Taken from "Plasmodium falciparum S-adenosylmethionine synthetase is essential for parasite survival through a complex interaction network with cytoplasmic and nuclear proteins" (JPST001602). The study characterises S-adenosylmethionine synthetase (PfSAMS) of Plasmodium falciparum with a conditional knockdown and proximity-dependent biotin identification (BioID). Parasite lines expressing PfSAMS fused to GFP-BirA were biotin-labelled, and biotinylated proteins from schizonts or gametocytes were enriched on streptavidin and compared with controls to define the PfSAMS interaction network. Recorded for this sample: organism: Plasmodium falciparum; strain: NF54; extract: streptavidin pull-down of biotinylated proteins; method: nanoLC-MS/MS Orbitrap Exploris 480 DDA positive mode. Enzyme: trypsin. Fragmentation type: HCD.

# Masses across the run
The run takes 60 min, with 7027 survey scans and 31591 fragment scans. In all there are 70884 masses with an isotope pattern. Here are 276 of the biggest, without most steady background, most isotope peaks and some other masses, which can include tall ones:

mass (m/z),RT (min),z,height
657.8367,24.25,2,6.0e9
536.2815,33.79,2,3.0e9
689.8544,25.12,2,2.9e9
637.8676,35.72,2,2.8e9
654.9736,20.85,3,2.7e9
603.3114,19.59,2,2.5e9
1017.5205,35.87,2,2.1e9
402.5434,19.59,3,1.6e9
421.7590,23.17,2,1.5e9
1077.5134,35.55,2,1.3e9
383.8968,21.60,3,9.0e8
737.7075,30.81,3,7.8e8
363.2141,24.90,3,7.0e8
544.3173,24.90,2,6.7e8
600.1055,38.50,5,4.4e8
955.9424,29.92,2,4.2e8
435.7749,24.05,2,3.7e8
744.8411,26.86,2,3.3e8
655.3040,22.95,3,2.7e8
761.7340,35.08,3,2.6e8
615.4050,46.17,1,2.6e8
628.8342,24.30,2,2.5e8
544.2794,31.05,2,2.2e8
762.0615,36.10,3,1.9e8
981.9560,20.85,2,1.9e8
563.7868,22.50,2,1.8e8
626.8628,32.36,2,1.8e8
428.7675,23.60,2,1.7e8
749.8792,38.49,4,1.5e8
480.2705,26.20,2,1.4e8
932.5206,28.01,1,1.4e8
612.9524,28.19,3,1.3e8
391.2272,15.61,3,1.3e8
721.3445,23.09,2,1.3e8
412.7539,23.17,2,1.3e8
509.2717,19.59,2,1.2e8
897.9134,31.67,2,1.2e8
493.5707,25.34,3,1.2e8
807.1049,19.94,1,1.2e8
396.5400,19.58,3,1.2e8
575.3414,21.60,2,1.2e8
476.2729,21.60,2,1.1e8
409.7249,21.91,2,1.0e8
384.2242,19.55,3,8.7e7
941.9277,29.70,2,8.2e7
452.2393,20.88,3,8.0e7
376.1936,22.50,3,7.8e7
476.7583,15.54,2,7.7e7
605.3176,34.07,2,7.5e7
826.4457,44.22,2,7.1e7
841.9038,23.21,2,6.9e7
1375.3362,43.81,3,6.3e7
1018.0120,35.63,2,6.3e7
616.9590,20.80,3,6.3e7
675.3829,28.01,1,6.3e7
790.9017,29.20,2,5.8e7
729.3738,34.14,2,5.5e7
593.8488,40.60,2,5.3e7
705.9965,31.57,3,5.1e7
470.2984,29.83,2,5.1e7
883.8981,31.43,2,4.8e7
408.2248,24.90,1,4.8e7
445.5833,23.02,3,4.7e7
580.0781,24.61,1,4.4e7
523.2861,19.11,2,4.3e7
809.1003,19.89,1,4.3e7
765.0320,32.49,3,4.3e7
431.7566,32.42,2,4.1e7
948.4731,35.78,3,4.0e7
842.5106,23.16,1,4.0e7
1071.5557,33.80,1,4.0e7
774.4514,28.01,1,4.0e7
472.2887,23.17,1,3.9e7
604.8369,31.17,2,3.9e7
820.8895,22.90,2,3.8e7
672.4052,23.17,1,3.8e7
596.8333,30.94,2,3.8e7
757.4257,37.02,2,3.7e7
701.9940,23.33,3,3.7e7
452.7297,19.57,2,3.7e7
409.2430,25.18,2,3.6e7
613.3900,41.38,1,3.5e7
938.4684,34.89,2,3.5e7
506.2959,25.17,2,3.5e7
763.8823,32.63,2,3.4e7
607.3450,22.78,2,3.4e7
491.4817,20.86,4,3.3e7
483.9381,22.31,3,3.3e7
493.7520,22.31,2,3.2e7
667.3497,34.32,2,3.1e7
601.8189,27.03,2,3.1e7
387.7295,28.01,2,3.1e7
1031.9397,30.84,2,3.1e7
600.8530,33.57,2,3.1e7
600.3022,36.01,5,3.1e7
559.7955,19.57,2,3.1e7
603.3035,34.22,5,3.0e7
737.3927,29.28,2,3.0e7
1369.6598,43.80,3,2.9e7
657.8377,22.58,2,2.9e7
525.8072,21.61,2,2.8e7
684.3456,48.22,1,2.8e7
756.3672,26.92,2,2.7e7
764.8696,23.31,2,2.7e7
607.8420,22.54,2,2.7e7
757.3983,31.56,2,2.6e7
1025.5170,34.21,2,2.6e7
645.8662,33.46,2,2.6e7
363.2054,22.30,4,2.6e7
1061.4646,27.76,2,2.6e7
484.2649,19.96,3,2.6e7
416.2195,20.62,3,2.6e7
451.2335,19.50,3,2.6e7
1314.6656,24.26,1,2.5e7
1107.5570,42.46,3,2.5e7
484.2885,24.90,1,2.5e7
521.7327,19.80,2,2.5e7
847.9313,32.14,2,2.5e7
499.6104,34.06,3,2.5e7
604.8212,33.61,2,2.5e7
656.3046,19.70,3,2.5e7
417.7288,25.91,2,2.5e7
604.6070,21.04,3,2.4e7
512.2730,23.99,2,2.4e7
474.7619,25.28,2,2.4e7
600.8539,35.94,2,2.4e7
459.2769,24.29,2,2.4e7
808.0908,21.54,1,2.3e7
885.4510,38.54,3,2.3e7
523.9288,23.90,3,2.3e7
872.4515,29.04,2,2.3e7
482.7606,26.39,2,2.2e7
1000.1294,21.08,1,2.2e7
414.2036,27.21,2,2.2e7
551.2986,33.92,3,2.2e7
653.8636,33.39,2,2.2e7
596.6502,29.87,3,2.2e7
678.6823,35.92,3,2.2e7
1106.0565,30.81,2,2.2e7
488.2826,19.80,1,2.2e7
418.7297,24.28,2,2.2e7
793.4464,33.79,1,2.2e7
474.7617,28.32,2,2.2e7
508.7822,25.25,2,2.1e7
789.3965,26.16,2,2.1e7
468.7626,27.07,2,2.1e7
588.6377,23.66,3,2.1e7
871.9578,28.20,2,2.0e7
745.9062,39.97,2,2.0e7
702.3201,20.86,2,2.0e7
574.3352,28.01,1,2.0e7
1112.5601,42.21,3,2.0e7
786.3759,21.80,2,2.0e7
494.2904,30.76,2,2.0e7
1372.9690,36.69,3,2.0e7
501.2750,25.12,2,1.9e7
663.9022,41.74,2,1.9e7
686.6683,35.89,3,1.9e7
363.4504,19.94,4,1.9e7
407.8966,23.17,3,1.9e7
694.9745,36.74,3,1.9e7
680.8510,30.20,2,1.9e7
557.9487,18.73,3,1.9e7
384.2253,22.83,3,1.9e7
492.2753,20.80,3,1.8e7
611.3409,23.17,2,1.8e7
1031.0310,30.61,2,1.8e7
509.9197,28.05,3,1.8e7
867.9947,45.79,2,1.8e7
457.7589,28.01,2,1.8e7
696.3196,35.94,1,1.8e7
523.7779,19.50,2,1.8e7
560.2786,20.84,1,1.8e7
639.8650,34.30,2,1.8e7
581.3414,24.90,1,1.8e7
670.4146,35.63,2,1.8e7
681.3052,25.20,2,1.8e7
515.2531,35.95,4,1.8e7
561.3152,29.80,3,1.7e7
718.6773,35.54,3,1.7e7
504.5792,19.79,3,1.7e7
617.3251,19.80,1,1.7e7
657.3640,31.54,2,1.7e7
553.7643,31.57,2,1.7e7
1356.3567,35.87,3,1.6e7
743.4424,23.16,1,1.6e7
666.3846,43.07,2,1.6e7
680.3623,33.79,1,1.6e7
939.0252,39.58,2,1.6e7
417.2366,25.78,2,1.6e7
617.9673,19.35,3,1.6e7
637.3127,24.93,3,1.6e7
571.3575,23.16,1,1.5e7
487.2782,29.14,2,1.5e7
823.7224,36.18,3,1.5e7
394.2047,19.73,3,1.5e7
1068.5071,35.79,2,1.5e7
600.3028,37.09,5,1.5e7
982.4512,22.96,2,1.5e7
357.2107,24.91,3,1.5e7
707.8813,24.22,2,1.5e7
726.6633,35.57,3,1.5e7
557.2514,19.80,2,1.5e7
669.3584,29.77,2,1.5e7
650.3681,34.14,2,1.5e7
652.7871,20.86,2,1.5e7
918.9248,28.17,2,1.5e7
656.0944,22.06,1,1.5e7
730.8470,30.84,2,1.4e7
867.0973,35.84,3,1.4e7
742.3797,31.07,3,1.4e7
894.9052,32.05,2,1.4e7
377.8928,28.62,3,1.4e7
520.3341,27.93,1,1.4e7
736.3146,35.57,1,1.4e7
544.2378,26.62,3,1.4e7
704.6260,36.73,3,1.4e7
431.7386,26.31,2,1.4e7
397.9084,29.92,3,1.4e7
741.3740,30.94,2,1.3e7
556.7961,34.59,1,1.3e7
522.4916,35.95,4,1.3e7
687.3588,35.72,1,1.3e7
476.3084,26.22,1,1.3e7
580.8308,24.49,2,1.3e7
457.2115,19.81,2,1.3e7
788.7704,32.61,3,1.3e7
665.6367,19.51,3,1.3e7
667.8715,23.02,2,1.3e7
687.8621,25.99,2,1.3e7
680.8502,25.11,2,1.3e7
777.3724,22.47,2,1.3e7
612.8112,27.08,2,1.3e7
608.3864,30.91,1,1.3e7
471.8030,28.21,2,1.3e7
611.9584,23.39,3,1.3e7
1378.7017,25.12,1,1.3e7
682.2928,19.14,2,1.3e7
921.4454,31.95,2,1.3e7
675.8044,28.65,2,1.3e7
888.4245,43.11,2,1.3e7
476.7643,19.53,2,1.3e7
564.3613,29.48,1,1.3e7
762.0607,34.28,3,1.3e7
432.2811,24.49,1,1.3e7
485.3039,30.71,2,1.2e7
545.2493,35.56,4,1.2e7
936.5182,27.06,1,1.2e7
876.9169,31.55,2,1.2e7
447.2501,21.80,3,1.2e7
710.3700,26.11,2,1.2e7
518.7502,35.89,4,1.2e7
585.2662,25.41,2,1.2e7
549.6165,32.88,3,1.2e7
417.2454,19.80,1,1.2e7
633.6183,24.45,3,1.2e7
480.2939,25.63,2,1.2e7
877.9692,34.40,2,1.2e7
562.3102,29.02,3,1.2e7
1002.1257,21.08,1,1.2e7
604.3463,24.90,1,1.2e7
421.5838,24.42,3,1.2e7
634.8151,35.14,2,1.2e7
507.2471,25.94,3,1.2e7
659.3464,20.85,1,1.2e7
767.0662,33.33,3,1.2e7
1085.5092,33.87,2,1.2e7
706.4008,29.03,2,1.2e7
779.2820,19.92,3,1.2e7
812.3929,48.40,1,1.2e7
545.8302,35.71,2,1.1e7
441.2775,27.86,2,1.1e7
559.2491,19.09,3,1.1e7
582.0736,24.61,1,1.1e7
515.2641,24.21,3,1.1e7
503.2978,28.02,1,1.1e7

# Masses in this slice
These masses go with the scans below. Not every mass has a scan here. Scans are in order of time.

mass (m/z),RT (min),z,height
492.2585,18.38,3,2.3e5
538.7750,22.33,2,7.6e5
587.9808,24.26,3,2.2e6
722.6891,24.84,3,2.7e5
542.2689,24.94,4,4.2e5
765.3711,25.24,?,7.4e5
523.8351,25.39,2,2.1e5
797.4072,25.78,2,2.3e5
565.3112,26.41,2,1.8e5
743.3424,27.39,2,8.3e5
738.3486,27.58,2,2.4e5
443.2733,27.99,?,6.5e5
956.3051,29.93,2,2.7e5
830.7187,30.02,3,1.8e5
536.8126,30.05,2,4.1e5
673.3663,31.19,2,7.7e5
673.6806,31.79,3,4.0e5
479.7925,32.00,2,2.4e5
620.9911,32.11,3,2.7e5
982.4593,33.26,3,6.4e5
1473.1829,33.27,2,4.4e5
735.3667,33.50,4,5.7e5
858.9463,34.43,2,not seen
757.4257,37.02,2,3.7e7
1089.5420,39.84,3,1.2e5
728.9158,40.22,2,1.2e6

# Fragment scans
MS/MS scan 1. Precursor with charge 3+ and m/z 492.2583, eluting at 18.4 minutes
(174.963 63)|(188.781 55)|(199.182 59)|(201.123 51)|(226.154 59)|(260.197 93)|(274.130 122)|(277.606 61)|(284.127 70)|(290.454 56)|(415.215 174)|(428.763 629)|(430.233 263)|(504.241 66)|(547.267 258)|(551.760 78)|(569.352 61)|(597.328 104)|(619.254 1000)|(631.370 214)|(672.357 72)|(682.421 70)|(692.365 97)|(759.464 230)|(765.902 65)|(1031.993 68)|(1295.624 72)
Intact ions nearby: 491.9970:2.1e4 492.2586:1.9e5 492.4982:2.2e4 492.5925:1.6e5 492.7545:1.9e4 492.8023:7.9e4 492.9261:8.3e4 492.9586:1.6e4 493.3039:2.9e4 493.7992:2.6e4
Possible identities:
* MSERDPKEEILK (90%)
Fragment ions: 260.20 [y2], 631.37 [y5], 759.46 [y6], 428.76 [y7 2+], 619.25 [b5], 597.33 [internal PKEEI]

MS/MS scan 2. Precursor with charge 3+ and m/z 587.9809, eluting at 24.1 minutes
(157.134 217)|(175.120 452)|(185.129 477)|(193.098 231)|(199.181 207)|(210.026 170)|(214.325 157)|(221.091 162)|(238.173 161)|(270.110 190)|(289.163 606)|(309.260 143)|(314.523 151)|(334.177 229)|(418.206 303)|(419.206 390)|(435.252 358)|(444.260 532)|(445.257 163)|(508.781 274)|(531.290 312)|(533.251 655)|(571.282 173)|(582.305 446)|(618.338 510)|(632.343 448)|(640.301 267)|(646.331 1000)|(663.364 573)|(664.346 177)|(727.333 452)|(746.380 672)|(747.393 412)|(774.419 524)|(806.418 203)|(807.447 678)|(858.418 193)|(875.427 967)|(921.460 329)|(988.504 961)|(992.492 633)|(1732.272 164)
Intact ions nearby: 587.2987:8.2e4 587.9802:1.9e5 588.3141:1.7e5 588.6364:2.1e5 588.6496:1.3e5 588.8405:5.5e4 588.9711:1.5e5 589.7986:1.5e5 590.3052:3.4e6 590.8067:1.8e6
Possible identities:
* RFDNIKLENTIENR (99%)
Fragment ions: 175.12 [y1], 289.16 [y2], 418.21 [y3], 531.29 [y4], 632.34 [y5], 746.38 [y6], 875.43 [y7], 988.50 [y8], 419.21 [b3], 533.25 [b4], 646.33 [b5], 774.42 [b6], 444.26 [b7 2+], 508.78 [b8 2+], 663.36 [y11-H2O 2+], 435.25 [b7-H2O 2+], 664.35 [b11-NH3 2+], 618.34 [a5], 582.31 [p-NH3 3+]

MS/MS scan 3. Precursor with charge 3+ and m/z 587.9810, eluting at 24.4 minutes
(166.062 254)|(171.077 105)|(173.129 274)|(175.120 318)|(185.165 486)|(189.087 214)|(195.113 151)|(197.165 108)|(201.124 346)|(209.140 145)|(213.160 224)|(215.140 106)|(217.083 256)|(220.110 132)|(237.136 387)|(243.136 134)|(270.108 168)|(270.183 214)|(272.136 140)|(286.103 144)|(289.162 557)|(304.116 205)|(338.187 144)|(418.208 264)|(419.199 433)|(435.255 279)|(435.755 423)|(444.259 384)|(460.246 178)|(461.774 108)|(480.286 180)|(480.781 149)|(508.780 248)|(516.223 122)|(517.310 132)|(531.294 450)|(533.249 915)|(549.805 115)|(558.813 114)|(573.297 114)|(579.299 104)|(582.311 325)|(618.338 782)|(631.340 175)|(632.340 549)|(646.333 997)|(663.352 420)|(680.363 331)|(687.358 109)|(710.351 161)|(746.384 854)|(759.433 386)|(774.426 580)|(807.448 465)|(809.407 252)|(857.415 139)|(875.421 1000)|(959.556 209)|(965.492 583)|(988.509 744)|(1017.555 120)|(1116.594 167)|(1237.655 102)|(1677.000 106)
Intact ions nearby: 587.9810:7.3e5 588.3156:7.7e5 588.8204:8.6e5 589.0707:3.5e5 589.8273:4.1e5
Same precursor as scan 2 and at about the same time. Recurring here: scan 2's y1, y2, y3, y4, y5, y6, y7 and y8.
Possible identities:
* RFDNIKLENTIENR (99%)
Fragment ions: 175.12 [y1], 289.16 [y2], 418.21 [y3], 531.29 [y4], 632.34 [y5], 746.38 [y6], 875.42 [y7], 988.51 [y8], 1116.59 [y9], 558.81 [y9 2+], 419.20 [b3], 533.25 [b4], 646.33 [b5], 774.43 [b6], 444.26 [b7 2+], 508.78 [b8 2+], 272.14 [y2-NH3], 857.42 [y7-H2O], 549.81 [y9-H2O 2+], 663.35 [y11-H2O 2+], 516.22 [b4-NH3], 435.26 [b7-H2O 2+], 618.34 [a5], 582.31 [p-NH3 3+], 215.14 [internal TI], 243.14 [internal LE]

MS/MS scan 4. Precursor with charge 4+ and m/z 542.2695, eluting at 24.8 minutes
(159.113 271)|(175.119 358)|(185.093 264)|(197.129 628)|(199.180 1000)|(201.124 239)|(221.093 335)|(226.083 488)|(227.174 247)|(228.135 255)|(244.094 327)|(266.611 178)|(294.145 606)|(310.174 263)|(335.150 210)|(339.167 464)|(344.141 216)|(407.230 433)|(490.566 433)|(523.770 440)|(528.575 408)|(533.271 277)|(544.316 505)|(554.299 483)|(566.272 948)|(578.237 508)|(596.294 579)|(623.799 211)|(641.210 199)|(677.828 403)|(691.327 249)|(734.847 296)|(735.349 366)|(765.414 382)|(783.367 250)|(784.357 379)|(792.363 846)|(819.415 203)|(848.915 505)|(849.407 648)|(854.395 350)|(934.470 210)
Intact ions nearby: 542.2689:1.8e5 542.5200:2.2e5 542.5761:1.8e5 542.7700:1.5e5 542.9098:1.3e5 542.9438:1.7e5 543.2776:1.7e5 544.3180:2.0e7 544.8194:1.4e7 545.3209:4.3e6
Possible identities:
* ENLILDNYKEDKLNEC[+57.0215]R (99%)
Fragment ions: 175.12 [y1], 335.15 [y2], 578.24 [y4], 691.33 [y5], 819.42 [y6], 596.29 [y9 2+], 677.83 [y10 2+], 734.85 [y11 2+], 792.36 [y12 2+], 528.58 [y12 3+], 566.27 [y13 3+], 244.09 [b2], 226.08 [b2-H2O], 339.17 [b3-H2O], 228.14 [internal NL], 735.35 [y11 2+ iso1]

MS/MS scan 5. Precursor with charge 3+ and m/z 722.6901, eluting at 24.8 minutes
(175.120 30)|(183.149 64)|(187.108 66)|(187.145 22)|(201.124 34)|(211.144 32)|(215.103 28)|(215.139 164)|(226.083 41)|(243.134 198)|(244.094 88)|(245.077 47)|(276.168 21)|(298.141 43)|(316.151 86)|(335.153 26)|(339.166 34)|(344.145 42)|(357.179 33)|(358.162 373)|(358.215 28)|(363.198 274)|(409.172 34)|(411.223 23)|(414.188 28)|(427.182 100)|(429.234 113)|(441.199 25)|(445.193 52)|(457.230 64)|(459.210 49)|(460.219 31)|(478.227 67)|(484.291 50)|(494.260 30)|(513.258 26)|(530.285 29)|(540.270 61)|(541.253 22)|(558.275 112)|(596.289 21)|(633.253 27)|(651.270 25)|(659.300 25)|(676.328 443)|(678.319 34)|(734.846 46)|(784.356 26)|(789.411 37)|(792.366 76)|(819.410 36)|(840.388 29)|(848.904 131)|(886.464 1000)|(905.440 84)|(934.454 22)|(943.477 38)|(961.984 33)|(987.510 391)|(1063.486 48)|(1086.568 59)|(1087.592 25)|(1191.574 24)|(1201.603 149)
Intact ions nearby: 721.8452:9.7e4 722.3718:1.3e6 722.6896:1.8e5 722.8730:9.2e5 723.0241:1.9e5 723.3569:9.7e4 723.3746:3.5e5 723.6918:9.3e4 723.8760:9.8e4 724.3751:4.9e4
Same neutral mass as scan 4, in a different charge state and at about the same time. Recurring here: that scan's b2, y1, y2, y6, y9 2+, y11 2+ and y12 2+.
Possible identities:
* ENLILDNYKEDKLNEC[+57.0215]R (99%)
Fragment ions: 175.12 [y1], 335.15 [y2], 819.41 [y6], 934.45 [y7], 1063.49 [y8], 1191.57 [y9], 596.29 [y9 2+], 734.85 [y11 2+], 792.37 [y12 2+], 848.90 [y13 2+], 905.44 [y14 2+], 961.98 [y15 2+], 244.09 [b2], 357.18 [b3], 459.21 [y7-NH3 2+], 840.39 [y13-NH3 2+], 226.08 [b2-H2O], 339.17 [b3-H2O], 1086.57 [b9-NH3]

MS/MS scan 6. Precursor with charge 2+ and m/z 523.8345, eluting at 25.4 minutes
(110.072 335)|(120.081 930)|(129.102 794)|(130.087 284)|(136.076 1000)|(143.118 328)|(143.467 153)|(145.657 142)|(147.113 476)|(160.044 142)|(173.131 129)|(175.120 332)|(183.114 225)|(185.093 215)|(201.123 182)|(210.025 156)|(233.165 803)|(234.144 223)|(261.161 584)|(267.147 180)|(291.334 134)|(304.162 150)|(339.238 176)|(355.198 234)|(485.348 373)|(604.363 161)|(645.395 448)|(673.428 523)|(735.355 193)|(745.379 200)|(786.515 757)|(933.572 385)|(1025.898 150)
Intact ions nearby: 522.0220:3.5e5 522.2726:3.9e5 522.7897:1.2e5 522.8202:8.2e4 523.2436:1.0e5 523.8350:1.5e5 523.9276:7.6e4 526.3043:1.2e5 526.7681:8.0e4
Possible identities:
* IFISTPLKK (90%)
Fragment ions: 147.11 [y1], 485.35 [y4], 673.43 [y6], 786.52 [y7], 933.57 [y8], 261.16 [b2], 129.10 [y1-H2O], 130.09 [y1-NH3], 233.17 [a2], 173.13 [internal IS-CO], 183.11 [internal IS-H2O], 201.12 [internal IS], 339.24 [internal PLK], 120.08 [F immonium]

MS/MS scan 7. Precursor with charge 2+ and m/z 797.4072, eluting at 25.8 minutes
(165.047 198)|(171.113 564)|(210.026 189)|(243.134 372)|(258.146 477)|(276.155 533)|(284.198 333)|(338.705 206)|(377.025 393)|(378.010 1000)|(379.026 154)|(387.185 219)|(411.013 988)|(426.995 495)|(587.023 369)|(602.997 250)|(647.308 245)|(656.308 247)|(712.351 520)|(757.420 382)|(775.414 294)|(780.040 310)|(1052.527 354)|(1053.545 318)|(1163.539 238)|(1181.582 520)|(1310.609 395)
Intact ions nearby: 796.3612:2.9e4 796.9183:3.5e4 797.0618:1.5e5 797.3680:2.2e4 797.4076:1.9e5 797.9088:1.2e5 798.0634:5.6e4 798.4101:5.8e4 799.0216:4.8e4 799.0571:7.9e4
Possible identities:
* GILEEYNKEIEEK (99%)
Fragment ions: 276.16 [y2], 775.41 [y6], 1052.53 [y8], 1181.58 [y9], 1310.61 [y10], 712.35 [y11 2+], 171.11 [b2], 284.20 [b3], 258.15 [y2-H2O], 387.19 [y3-H2O], 243.13 [internal LE]

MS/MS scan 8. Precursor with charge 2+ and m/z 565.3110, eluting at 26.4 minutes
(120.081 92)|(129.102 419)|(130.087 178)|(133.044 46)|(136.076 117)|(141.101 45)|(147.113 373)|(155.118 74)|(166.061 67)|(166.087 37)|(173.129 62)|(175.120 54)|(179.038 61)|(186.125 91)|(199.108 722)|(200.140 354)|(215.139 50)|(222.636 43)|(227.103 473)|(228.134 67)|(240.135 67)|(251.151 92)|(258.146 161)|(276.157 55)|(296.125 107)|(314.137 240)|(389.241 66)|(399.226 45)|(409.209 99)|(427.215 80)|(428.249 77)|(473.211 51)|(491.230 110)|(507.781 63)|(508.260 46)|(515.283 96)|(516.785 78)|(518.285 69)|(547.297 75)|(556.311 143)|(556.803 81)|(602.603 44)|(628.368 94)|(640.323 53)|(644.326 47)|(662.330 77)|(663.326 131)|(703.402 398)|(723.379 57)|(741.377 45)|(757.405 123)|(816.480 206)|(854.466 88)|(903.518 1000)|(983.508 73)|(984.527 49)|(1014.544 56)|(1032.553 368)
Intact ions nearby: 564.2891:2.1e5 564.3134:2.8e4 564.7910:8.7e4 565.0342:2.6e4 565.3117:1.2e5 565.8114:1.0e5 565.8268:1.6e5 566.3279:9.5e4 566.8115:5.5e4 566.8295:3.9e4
Possible identities:
* PESIGKEIEK (99%)
Fragment ions: 147.11 [y1], 276.16 [y2], 389.24 [y3], 518.29 [y4], 703.40 [y6], 816.48 [y7], 903.52 [y8], 1032.55 [y9], 516.79 [y9 2+], 227.10 [b2], 314.14 [b3], 427.22 [b4], 741.38 [b7], 854.47 [b8], 983.51 [b9], 129.10 [y1-H2O], 130.09 [y1-NH3], 258.15 [y2-H2O], 628.37 [y5-H2O], 1014.54 [y9-H2O], 507.78 [y9-H2O 2+], 296.13 [b3-H2O], 409.21 [b4-H2O], 723.38 [b7-H2O], 199.11 [a2], 399.23 [a4], 556.31 [p-H2O 2+], 556.80 [p-NH3 2+], 186.13 [internal GK], 428.25 [internal IGKE]

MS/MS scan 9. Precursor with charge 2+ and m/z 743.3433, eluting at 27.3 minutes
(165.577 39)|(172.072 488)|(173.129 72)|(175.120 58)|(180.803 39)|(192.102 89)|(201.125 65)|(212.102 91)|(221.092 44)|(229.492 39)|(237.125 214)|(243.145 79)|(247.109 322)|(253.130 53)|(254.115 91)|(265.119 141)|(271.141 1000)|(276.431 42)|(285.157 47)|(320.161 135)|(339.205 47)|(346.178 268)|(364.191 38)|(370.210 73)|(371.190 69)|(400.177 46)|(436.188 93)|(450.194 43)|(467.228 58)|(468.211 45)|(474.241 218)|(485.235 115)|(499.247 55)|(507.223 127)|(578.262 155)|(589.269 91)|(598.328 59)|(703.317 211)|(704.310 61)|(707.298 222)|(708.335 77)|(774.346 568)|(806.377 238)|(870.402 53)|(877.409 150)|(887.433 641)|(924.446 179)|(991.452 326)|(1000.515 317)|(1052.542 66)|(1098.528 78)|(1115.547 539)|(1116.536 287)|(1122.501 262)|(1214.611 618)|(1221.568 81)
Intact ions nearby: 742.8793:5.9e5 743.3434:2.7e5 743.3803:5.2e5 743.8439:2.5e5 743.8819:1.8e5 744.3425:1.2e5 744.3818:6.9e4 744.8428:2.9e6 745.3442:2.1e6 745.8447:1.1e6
Possible identities:
* YTVMNAVEAAC[+57.0215]EK (99%)
Fragment ions: 436.19 [y3], 507.22 [y4], 578.26 [y5], 707.30 [y6], 806.38 [y7], 877.41 [y8], 991.45 [y9], 1122.50 [y10], 1221.57 [y11], 265.12 [b2], 364.19 [b3], 247.11 [b2-H2O], 346.18 [b3-H2O], 237.13 [a2], 285.16 [internal NAV]
Another precursor seems to contribute: NGVVDIIANDQGNR (2+), giving 172.07 [b2], 175.12 [y1], 271.14 [b3], 370.21 [b4], 474.24 [y4], 485.24 [b5], 589.27 [y5], 703.32 [y6], 774.35 [y7], 887.43 [y8], 1000.52 [y9], 1115.55 [y10], 1214.61 [y11]

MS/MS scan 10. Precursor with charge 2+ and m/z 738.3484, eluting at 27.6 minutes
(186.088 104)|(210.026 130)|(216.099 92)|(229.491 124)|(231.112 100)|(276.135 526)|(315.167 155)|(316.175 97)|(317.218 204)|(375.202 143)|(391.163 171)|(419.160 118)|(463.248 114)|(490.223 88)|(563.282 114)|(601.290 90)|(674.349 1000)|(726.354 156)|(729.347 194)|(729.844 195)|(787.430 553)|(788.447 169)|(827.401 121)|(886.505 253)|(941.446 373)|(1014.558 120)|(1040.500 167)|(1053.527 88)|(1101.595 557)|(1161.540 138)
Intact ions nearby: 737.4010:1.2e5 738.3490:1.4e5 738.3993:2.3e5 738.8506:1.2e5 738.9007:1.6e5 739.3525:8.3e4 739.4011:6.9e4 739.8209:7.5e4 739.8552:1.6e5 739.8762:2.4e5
Possible identities:
* QGSYVNTYMDGLK (99%)
Fragment ions: 317.22 [y3], 563.28 [y5], 726.35 [y6], 827.40 [y7], 941.45 [y8], 186.09 [b2], 419.16 [b4-NH3], 729.35 [p-H2O 2+], 729.84 [p-NH3 2+], 315.17 [internal VNT]

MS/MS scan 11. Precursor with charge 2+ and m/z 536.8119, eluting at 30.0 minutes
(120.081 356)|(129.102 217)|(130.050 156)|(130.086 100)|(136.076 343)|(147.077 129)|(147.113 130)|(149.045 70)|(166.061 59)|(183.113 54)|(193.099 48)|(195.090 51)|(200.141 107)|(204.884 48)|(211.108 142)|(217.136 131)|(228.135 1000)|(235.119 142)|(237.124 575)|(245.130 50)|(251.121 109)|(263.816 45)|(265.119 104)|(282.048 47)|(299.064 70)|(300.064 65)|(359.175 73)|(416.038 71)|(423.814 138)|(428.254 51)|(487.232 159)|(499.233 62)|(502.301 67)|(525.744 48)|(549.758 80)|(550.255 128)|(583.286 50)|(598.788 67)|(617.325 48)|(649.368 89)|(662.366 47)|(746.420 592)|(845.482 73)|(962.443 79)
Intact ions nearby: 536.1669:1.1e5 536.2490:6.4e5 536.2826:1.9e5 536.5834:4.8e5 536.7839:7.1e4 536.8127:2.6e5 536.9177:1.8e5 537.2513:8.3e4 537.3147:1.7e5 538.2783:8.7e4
Possible identities:
* LNVPFNQLK (99%)
Fragment ions: 147.11 [y1], 502.30 [y4], 649.37 [y5], 746.42 [y6], 845.48 [y7], 228.14 [b2], 129.10 [y1-H2O], 130.09 [y1-NH3], 211.11 [b2-NH3], 200.14 [a2], 217.14 [internal PF-CO], 245.13 [internal PF], 359.18 [internal PFN], 487.23 [internal PFNQ], 120.08 [F immonium]

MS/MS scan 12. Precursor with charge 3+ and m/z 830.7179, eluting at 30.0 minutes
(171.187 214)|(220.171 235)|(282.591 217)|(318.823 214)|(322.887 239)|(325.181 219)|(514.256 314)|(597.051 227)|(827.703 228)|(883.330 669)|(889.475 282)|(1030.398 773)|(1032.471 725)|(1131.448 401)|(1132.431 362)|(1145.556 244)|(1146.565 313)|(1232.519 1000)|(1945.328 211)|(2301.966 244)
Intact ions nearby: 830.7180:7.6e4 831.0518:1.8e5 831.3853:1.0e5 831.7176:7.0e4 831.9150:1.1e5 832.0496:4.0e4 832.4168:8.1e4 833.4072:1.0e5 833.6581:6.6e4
Possible identities:
* LKESQNTC[+57.0215]ALLTTFNEC[+57.0215]DMSK (90%)
Fragment ions: 883.33 [y7], 1030.40 [y8], 1131.45 [y9], 1032.47 [b9], 1145.56 [b10], 1146.57 [b10 iso1]

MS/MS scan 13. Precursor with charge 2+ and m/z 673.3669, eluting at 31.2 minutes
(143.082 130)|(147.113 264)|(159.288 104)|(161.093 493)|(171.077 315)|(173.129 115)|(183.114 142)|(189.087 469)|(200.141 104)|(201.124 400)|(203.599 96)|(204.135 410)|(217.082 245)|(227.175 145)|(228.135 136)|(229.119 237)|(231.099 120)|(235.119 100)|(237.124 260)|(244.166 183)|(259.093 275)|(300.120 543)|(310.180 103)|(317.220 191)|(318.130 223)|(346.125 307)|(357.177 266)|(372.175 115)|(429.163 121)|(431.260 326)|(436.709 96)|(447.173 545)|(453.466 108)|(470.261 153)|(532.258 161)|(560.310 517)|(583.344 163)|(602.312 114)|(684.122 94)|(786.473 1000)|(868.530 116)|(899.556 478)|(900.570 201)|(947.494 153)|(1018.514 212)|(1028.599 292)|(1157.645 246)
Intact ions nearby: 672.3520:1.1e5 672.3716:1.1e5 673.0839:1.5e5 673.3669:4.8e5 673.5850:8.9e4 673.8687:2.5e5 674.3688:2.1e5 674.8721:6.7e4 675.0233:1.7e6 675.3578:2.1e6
Possible identities:
* TSEEILLENIGK (99%)
Fragment ions: 147.11 [y1], 204.14 [y2], 317.22 [y3], 431.26 [y4], 560.31 [y5], 786.47 [y7], 899.56 [y8], 1028.60 [y9], 1157.65 [y10], 189.09 [b2], 318.13 [b3], 447.17 [b4], 171.08 [b2-H2O], 300.12 [b3-H2O], 429.16 [b4-H2O], 161.09 [a2], 200.14 [internal NI-CO], 217.08 [internal SE], 227.18 [internal IL], 228.14 [internal NI], 231.10 [internal EE-CO], 259.09 [internal EE], 346.13 [internal SEE], 357.18 [internal LEN], 372.18 [internal EEI], 470.26 [internal LLEN]

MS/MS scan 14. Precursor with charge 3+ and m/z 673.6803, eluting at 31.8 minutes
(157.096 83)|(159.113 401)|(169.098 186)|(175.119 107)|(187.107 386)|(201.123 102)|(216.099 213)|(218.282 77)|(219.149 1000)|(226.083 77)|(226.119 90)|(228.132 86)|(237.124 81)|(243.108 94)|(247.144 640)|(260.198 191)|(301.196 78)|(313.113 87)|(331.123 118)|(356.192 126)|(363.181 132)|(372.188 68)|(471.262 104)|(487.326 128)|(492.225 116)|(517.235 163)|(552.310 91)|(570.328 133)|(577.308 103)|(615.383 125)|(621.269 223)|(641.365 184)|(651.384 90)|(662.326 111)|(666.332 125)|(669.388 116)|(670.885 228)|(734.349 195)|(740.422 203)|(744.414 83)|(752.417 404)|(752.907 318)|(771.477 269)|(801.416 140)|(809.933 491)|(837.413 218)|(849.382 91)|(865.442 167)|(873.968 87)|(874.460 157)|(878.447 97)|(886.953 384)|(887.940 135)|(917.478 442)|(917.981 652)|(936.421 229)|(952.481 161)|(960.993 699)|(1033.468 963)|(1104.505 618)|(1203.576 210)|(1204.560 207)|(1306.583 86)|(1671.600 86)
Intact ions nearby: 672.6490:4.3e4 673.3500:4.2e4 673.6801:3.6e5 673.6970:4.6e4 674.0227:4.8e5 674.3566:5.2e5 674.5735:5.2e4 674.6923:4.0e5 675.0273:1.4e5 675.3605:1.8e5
Possible identities:
* FVVGLGDKVAPSDIEEGMR (99%)
Fragment ions: 175.12 [y1], 363.18 [y3], 492.23 [y4], 621.27 [y5], 734.35 [y6], 849.38 [y7], 936.42 [y8], 1033.47 [y9], 517.24 [y9 2+], 1104.51 [y10], 1203.58 [y11], 666.33 [y12 2+], 837.41 [y16 2+], 886.95 [y17 2+], 247.14 [b2], 878.45 [y17-NH3 2+], 577.31 [b12-NH3 2+], 219.15 [a2]

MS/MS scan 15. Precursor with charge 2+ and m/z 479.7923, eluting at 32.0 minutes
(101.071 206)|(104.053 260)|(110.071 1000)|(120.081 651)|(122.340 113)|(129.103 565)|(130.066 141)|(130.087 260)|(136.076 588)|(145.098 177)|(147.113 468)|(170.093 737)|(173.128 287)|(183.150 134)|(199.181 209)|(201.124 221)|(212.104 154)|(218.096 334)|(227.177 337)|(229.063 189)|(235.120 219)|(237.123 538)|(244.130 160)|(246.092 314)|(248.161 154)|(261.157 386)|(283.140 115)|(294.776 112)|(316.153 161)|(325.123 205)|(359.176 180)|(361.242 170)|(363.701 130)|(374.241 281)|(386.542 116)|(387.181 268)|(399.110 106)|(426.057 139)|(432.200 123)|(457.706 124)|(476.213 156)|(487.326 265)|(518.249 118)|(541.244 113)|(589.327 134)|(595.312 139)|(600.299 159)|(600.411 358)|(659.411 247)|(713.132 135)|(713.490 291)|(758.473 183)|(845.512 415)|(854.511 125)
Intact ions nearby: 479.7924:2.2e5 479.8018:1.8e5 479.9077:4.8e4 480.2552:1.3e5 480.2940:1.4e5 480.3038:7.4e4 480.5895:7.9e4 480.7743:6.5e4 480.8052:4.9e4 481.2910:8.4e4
Possible identities:
* NMLLIINK (99%)
Fragment ions: 147.11 [y1], 261.16 [y2], 374.24 [y3], 487.33 [y4], 600.41 [y5], 713.49 [y6], 246.09 [b2], 359.18 [b3], 129.10 [y1-H2O], 130.09 [y1-NH3], 244.13 [y2-NH3], 229.06 [b2-NH3], 218.10 [a2], 104.05 [M immonium]

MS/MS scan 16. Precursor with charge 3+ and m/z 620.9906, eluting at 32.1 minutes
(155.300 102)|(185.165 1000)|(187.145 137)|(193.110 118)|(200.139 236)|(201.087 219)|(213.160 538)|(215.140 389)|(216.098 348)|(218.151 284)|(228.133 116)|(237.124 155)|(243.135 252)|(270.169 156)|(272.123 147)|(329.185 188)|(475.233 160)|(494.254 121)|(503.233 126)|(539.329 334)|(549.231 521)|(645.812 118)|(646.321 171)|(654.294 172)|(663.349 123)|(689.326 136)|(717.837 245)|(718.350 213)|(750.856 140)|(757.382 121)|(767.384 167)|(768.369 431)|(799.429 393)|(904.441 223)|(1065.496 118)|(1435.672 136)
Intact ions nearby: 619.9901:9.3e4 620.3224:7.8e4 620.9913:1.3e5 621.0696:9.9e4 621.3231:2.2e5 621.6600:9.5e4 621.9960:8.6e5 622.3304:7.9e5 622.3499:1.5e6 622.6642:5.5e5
Possible identities:
* VILTGSGSELHLC[+57.0215]FEAK (99%)
Fragment ions: 218.15 [y2], 494.25 [y4], 654.29 [y5], 767.38 [y6], 904.44 [y7], 645.81 [y11 2+], 689.33 [y12 2+], 717.84 [y13 2+], 768.37 [y14 2+], 213.16 [b2], 200.14 [y2-H2O], 329.19 [y3-H2O], 185.17 [a2], 187.15 [internal LT-CO], 201.09 [internal EA], 215.14 [internal LT], 243.14 [internal EL]

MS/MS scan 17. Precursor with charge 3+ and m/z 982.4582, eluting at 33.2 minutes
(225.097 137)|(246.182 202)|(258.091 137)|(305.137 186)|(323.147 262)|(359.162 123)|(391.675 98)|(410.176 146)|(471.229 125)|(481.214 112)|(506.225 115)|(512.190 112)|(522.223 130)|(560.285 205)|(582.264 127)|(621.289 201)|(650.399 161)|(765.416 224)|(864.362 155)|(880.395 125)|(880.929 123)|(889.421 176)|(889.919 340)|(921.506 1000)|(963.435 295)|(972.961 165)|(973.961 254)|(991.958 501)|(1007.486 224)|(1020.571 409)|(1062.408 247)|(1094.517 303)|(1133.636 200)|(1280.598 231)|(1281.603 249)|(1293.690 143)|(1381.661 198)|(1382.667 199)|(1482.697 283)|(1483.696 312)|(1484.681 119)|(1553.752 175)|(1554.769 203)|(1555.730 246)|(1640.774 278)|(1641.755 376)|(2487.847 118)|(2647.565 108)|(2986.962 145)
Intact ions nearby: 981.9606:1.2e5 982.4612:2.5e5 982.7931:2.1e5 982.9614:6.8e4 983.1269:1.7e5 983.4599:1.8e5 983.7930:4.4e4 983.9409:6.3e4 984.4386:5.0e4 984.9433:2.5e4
Possible identities:
* YTEQVQDVPC[+57.0215]GNTC[+57.0215]C[+57.0215]LVGVDQYIVK (99%)
Fragment ions: 246.18 [y2], 650.40 [y5], 765.42 [y6], 921.51 [y8], 1020.57 [y9], 1293.69 [y11], 1554.77 [y13], 991.96 [y17 2+], 522.22 [b4], 621.29 [b5], 864.36 [b7], 963.44 [b8], 1382.67 [y24-H2O 2+], 506.23 [internal VDQY]
Another precursor seems to contribute: NAHSATTWSGQYVGGAEAR (2+), giving 323.15 [b3], 410.18 [b4], 481.21 [b5], 582.26 [b6], 1007.49 [y10], 1094.52 [y11], 1280.60 [y12], 1482.70 [y14], 1640.77 [y16]

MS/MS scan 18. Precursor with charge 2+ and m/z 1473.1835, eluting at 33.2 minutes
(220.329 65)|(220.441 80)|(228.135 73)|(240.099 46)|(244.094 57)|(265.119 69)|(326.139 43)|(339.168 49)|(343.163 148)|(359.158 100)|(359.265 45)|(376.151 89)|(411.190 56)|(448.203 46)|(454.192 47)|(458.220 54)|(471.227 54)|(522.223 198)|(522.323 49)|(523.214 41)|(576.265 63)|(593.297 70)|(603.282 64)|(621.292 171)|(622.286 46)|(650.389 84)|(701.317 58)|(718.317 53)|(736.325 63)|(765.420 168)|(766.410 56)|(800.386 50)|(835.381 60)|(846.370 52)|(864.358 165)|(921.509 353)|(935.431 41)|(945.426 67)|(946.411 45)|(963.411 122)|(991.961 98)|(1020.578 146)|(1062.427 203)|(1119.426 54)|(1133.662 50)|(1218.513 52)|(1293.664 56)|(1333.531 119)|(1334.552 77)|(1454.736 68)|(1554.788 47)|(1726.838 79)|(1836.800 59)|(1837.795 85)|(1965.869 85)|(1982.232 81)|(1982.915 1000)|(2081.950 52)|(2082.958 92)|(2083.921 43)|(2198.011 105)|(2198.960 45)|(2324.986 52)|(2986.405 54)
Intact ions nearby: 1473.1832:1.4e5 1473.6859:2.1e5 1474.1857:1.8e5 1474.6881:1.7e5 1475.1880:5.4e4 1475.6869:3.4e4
The same neutral mass as scan 17, in a different charge state and at about the same time. Shared peaks include scan 17's b7, y5, y6, y8, y9, y11, y13 and y17 2+.
Possible identities:
* YTEQVQDVPC[+57.0215]GNTC[+57.0215]C[+57.0215]LVGVDQYIVK (99%)
Fragment ions: 359.27 [y3], 522.32 [y4], 650.39 [y5], 765.42 [y6], 921.51 [y8], 1020.58 [y9], 1133.66 [y10], 1293.66 [y11], 1554.79 [y13], 1982.92 [y17], 991.96 [y17 2+], 2081.95 [y18], 265.12 [b2], 522.22 [b4], 621.29 [b5], 864.36 [b7], 1965.87 [y17-NH3], 376.15 [b3-H2O], 603.28 [b5-H2O], 846.37 [b7-H2O], 945.43 [b8-H2O], 946.41 [b8-NH3], 593.30 [a5], 228.14 [internal QV], 244.09 [internal QD], 343.16 [internal VQD], 359.16 [internal TEQ], 2082.96 [y18 iso1]

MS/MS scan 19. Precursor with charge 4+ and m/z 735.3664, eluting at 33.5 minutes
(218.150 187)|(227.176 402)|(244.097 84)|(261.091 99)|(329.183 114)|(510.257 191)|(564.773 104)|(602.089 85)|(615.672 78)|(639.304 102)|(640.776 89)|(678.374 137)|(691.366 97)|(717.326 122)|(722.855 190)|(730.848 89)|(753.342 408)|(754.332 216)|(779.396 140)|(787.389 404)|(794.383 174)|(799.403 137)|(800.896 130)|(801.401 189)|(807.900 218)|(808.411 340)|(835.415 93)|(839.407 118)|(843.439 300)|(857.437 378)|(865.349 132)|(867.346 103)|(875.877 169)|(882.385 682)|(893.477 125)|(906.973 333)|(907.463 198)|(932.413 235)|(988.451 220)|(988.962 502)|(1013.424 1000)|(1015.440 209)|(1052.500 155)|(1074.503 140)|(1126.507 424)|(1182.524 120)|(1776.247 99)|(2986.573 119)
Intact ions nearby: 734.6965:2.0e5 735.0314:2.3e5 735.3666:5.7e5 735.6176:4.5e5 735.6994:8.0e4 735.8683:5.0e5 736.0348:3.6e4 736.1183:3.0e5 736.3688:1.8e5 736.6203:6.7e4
Possible identities:
* ADLKNEDNSSKELIGVVIMENEYEAK (90%)
Fragment ions: 218.15 [y2], 510.26 [y4], 639.30 [y5], 753.34 [y6], 882.39 [y7], 1013.42 [y8], 1126.51 [y9], 722.86 [b13 2+], 779.40 [b14 2+], 807.90 [b15 2+], 857.44 [b16 2+], 906.97 [b17 2+], 329.18 [y3-H2O], 227.18 [internal LI], 261.09 [internal ME]

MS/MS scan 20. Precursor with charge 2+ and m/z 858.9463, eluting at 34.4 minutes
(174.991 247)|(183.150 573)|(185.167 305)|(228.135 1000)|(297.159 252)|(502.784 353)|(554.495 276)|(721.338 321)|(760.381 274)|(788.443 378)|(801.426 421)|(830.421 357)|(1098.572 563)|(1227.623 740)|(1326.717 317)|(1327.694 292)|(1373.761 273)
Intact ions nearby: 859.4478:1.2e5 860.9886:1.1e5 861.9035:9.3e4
Possible identities:
* GVAYVEFYTQEAVIK (90%)
Fragment ions: 788.44 [y7], 1098.57 [y9], 1227.62 [y10], 1326.72 [y11], 830.42 [y14 2+], 228.14 [b3]

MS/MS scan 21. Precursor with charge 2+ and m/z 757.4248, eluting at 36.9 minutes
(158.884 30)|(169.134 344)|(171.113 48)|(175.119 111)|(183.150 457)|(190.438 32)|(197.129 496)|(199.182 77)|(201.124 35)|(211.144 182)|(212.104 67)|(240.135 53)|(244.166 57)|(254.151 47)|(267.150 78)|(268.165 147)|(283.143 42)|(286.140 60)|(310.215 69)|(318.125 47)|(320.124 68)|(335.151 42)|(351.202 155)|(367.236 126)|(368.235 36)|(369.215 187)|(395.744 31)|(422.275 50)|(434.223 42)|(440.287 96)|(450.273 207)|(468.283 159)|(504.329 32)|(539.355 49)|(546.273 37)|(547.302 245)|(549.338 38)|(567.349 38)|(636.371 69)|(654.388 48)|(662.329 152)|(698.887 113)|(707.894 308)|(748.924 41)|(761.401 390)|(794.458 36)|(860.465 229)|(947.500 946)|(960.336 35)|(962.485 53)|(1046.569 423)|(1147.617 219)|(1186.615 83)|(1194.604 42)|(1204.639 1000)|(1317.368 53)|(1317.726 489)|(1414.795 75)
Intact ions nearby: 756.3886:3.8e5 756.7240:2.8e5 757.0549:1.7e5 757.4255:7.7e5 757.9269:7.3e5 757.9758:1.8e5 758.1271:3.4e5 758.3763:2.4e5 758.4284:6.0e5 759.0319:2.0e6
Possible identities:
* VPIGTVSVVDLVC[+57.0215]R (99%)
Fragment ions: 175.12 [y1], 335.15 [y2], 434.22 [y3], 547.30 [y4], 662.33 [y5], 761.40 [y6], 860.47 [y7], 947.50 [y8], 1046.57 [y9], 1147.62 [y10], 1204.64 [y11], 1317.73 [y12], 1414.80 [y13], 707.89 [y13 2+], 197.13 [b2], 310.22 [b3], 367.24 [b4], 468.28 [b5], 567.35 [b6], 654.39 [b7], 318.13 [y2-NH3], 1186.62 [y11-H2O], 698.89 [y13-H2O 2+], 450.27 [b5-H2O], 549.34 [b6-H2O], 636.37 [b7-H2O], 169.13 [a2], 440.29 [a5], 539.36 [a6], 748.92 [p-NH3 2+], 171.11 [internal IG], 183.15 [internal PI-CO], 201.12 [internal TV], 211.14 [internal PI], 268.17 [internal PIG], 369.22 [internal PIGT]

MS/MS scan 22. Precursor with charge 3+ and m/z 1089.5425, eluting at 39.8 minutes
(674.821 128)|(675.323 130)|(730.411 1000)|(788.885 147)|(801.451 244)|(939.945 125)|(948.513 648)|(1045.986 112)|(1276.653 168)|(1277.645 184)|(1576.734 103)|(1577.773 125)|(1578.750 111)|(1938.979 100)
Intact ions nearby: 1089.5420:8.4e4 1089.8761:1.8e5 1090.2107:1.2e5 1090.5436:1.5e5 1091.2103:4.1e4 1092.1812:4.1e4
Possible identities:
* IDPNSNC[+57.0215]PIHISLDIDSVDNVFAPGTGTVAK (60%)
Fragment ions: 730.41 [y8], 801.45 [y9], 948.51 [y10], 1276.65 [y13], 1577.77 [y16], 674.82 [b12 2+], 1576.73 [b14], 788.89 [b14 2+], 675.32 [b12 2+ iso1]

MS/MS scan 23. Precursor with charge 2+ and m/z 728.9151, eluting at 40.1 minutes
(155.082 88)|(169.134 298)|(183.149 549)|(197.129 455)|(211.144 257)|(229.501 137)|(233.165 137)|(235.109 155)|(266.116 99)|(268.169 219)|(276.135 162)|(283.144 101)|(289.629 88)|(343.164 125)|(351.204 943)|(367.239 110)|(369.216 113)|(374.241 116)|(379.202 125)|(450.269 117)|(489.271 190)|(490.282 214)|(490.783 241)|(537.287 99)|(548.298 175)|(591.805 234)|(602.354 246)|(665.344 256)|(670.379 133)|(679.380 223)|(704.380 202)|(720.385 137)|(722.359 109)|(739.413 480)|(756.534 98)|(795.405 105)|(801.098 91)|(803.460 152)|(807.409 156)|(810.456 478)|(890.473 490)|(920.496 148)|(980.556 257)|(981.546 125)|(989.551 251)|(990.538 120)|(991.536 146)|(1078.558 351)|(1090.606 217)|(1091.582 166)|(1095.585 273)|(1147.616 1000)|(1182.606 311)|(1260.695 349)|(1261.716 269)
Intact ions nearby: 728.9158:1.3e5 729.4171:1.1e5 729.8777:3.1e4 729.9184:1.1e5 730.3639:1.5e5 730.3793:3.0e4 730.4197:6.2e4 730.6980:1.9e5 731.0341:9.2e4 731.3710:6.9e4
Against scan 21, this peptide measures about 57.02 Da lighter. Recurring here: scan 21's b2 and b4. Moved by the same mass: scan 21's y4 to 490.28, y6 to 704.38, y7 to 803.46, y8 to 890.47, y9 to 989.55.
Possible identities:
* VPIGTVSVVDLVCR (99%)
Fragment ions: 490.28 [y4], 704.38 [y6], 803.46 [y7], 890.47 [y8], 989.55 [y9], 1090.61 [y10], 1147.62 [y11], 1260.70 [y12], 679.38 [y13 2+], 197.13 [b2], 367.24 [b4], 537.29 [y10-NH3 2+], 670.38 [y13-H2O 2+], 450.27 [b5-H2O], 169.13 [a2], 268.17 [internal PIG], 369.22 [internal PIGT]

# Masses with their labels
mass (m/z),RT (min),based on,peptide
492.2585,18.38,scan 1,MSERDPKEEILK
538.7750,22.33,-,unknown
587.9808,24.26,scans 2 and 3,RFDNIKLENTIENR
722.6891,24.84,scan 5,ENLILDNYKEDKLNEC[+57.0215]R
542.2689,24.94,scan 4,ENLILDNYKEDKLNEC[+57.0215]R
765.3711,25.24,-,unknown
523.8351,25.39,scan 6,IFISTPLKK
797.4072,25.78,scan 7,GILEEYNKEIEEK
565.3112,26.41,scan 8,PESIGKEIEK
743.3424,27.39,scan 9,YTVMNAVEAAC[+57.0215]EK
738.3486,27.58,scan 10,QGSYVNTYMDGLK
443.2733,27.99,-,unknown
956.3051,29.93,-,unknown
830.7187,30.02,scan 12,LKESQNTC[+57.0215]ALLTTFNEC[+57.0215]DMSK
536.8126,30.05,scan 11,LNVPFNQLK
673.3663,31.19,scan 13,TSEEILLENIGK
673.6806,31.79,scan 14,FVVGLGDKVAPSDIEEGMR
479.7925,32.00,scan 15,NMLLIINK
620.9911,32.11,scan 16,VILTGSGSELHLC[+57.0215]FEAK
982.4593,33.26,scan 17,YTEQVQDVPC[+57.0215]GNTC[+57.0215]C[+57.0215]LVGVDQYIVK
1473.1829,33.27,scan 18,YTEQVQDVPC[+57.0215]GNTC[+57.0215]C[+57.0215]LVGVDQYIVK
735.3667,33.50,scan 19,ADLKNEDNSSKELIGVVIMENEYEAK
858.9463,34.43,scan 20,GVAYVEFYTQEAVIK
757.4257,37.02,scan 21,VPIGTVSVVDLVC[+57.0215]R
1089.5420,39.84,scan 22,IDPNSNC[+57.0215]PIHISLDIDSVDNVFAPGTGTVAK (uncertain)
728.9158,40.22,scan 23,VPIGTVSVVDLVCR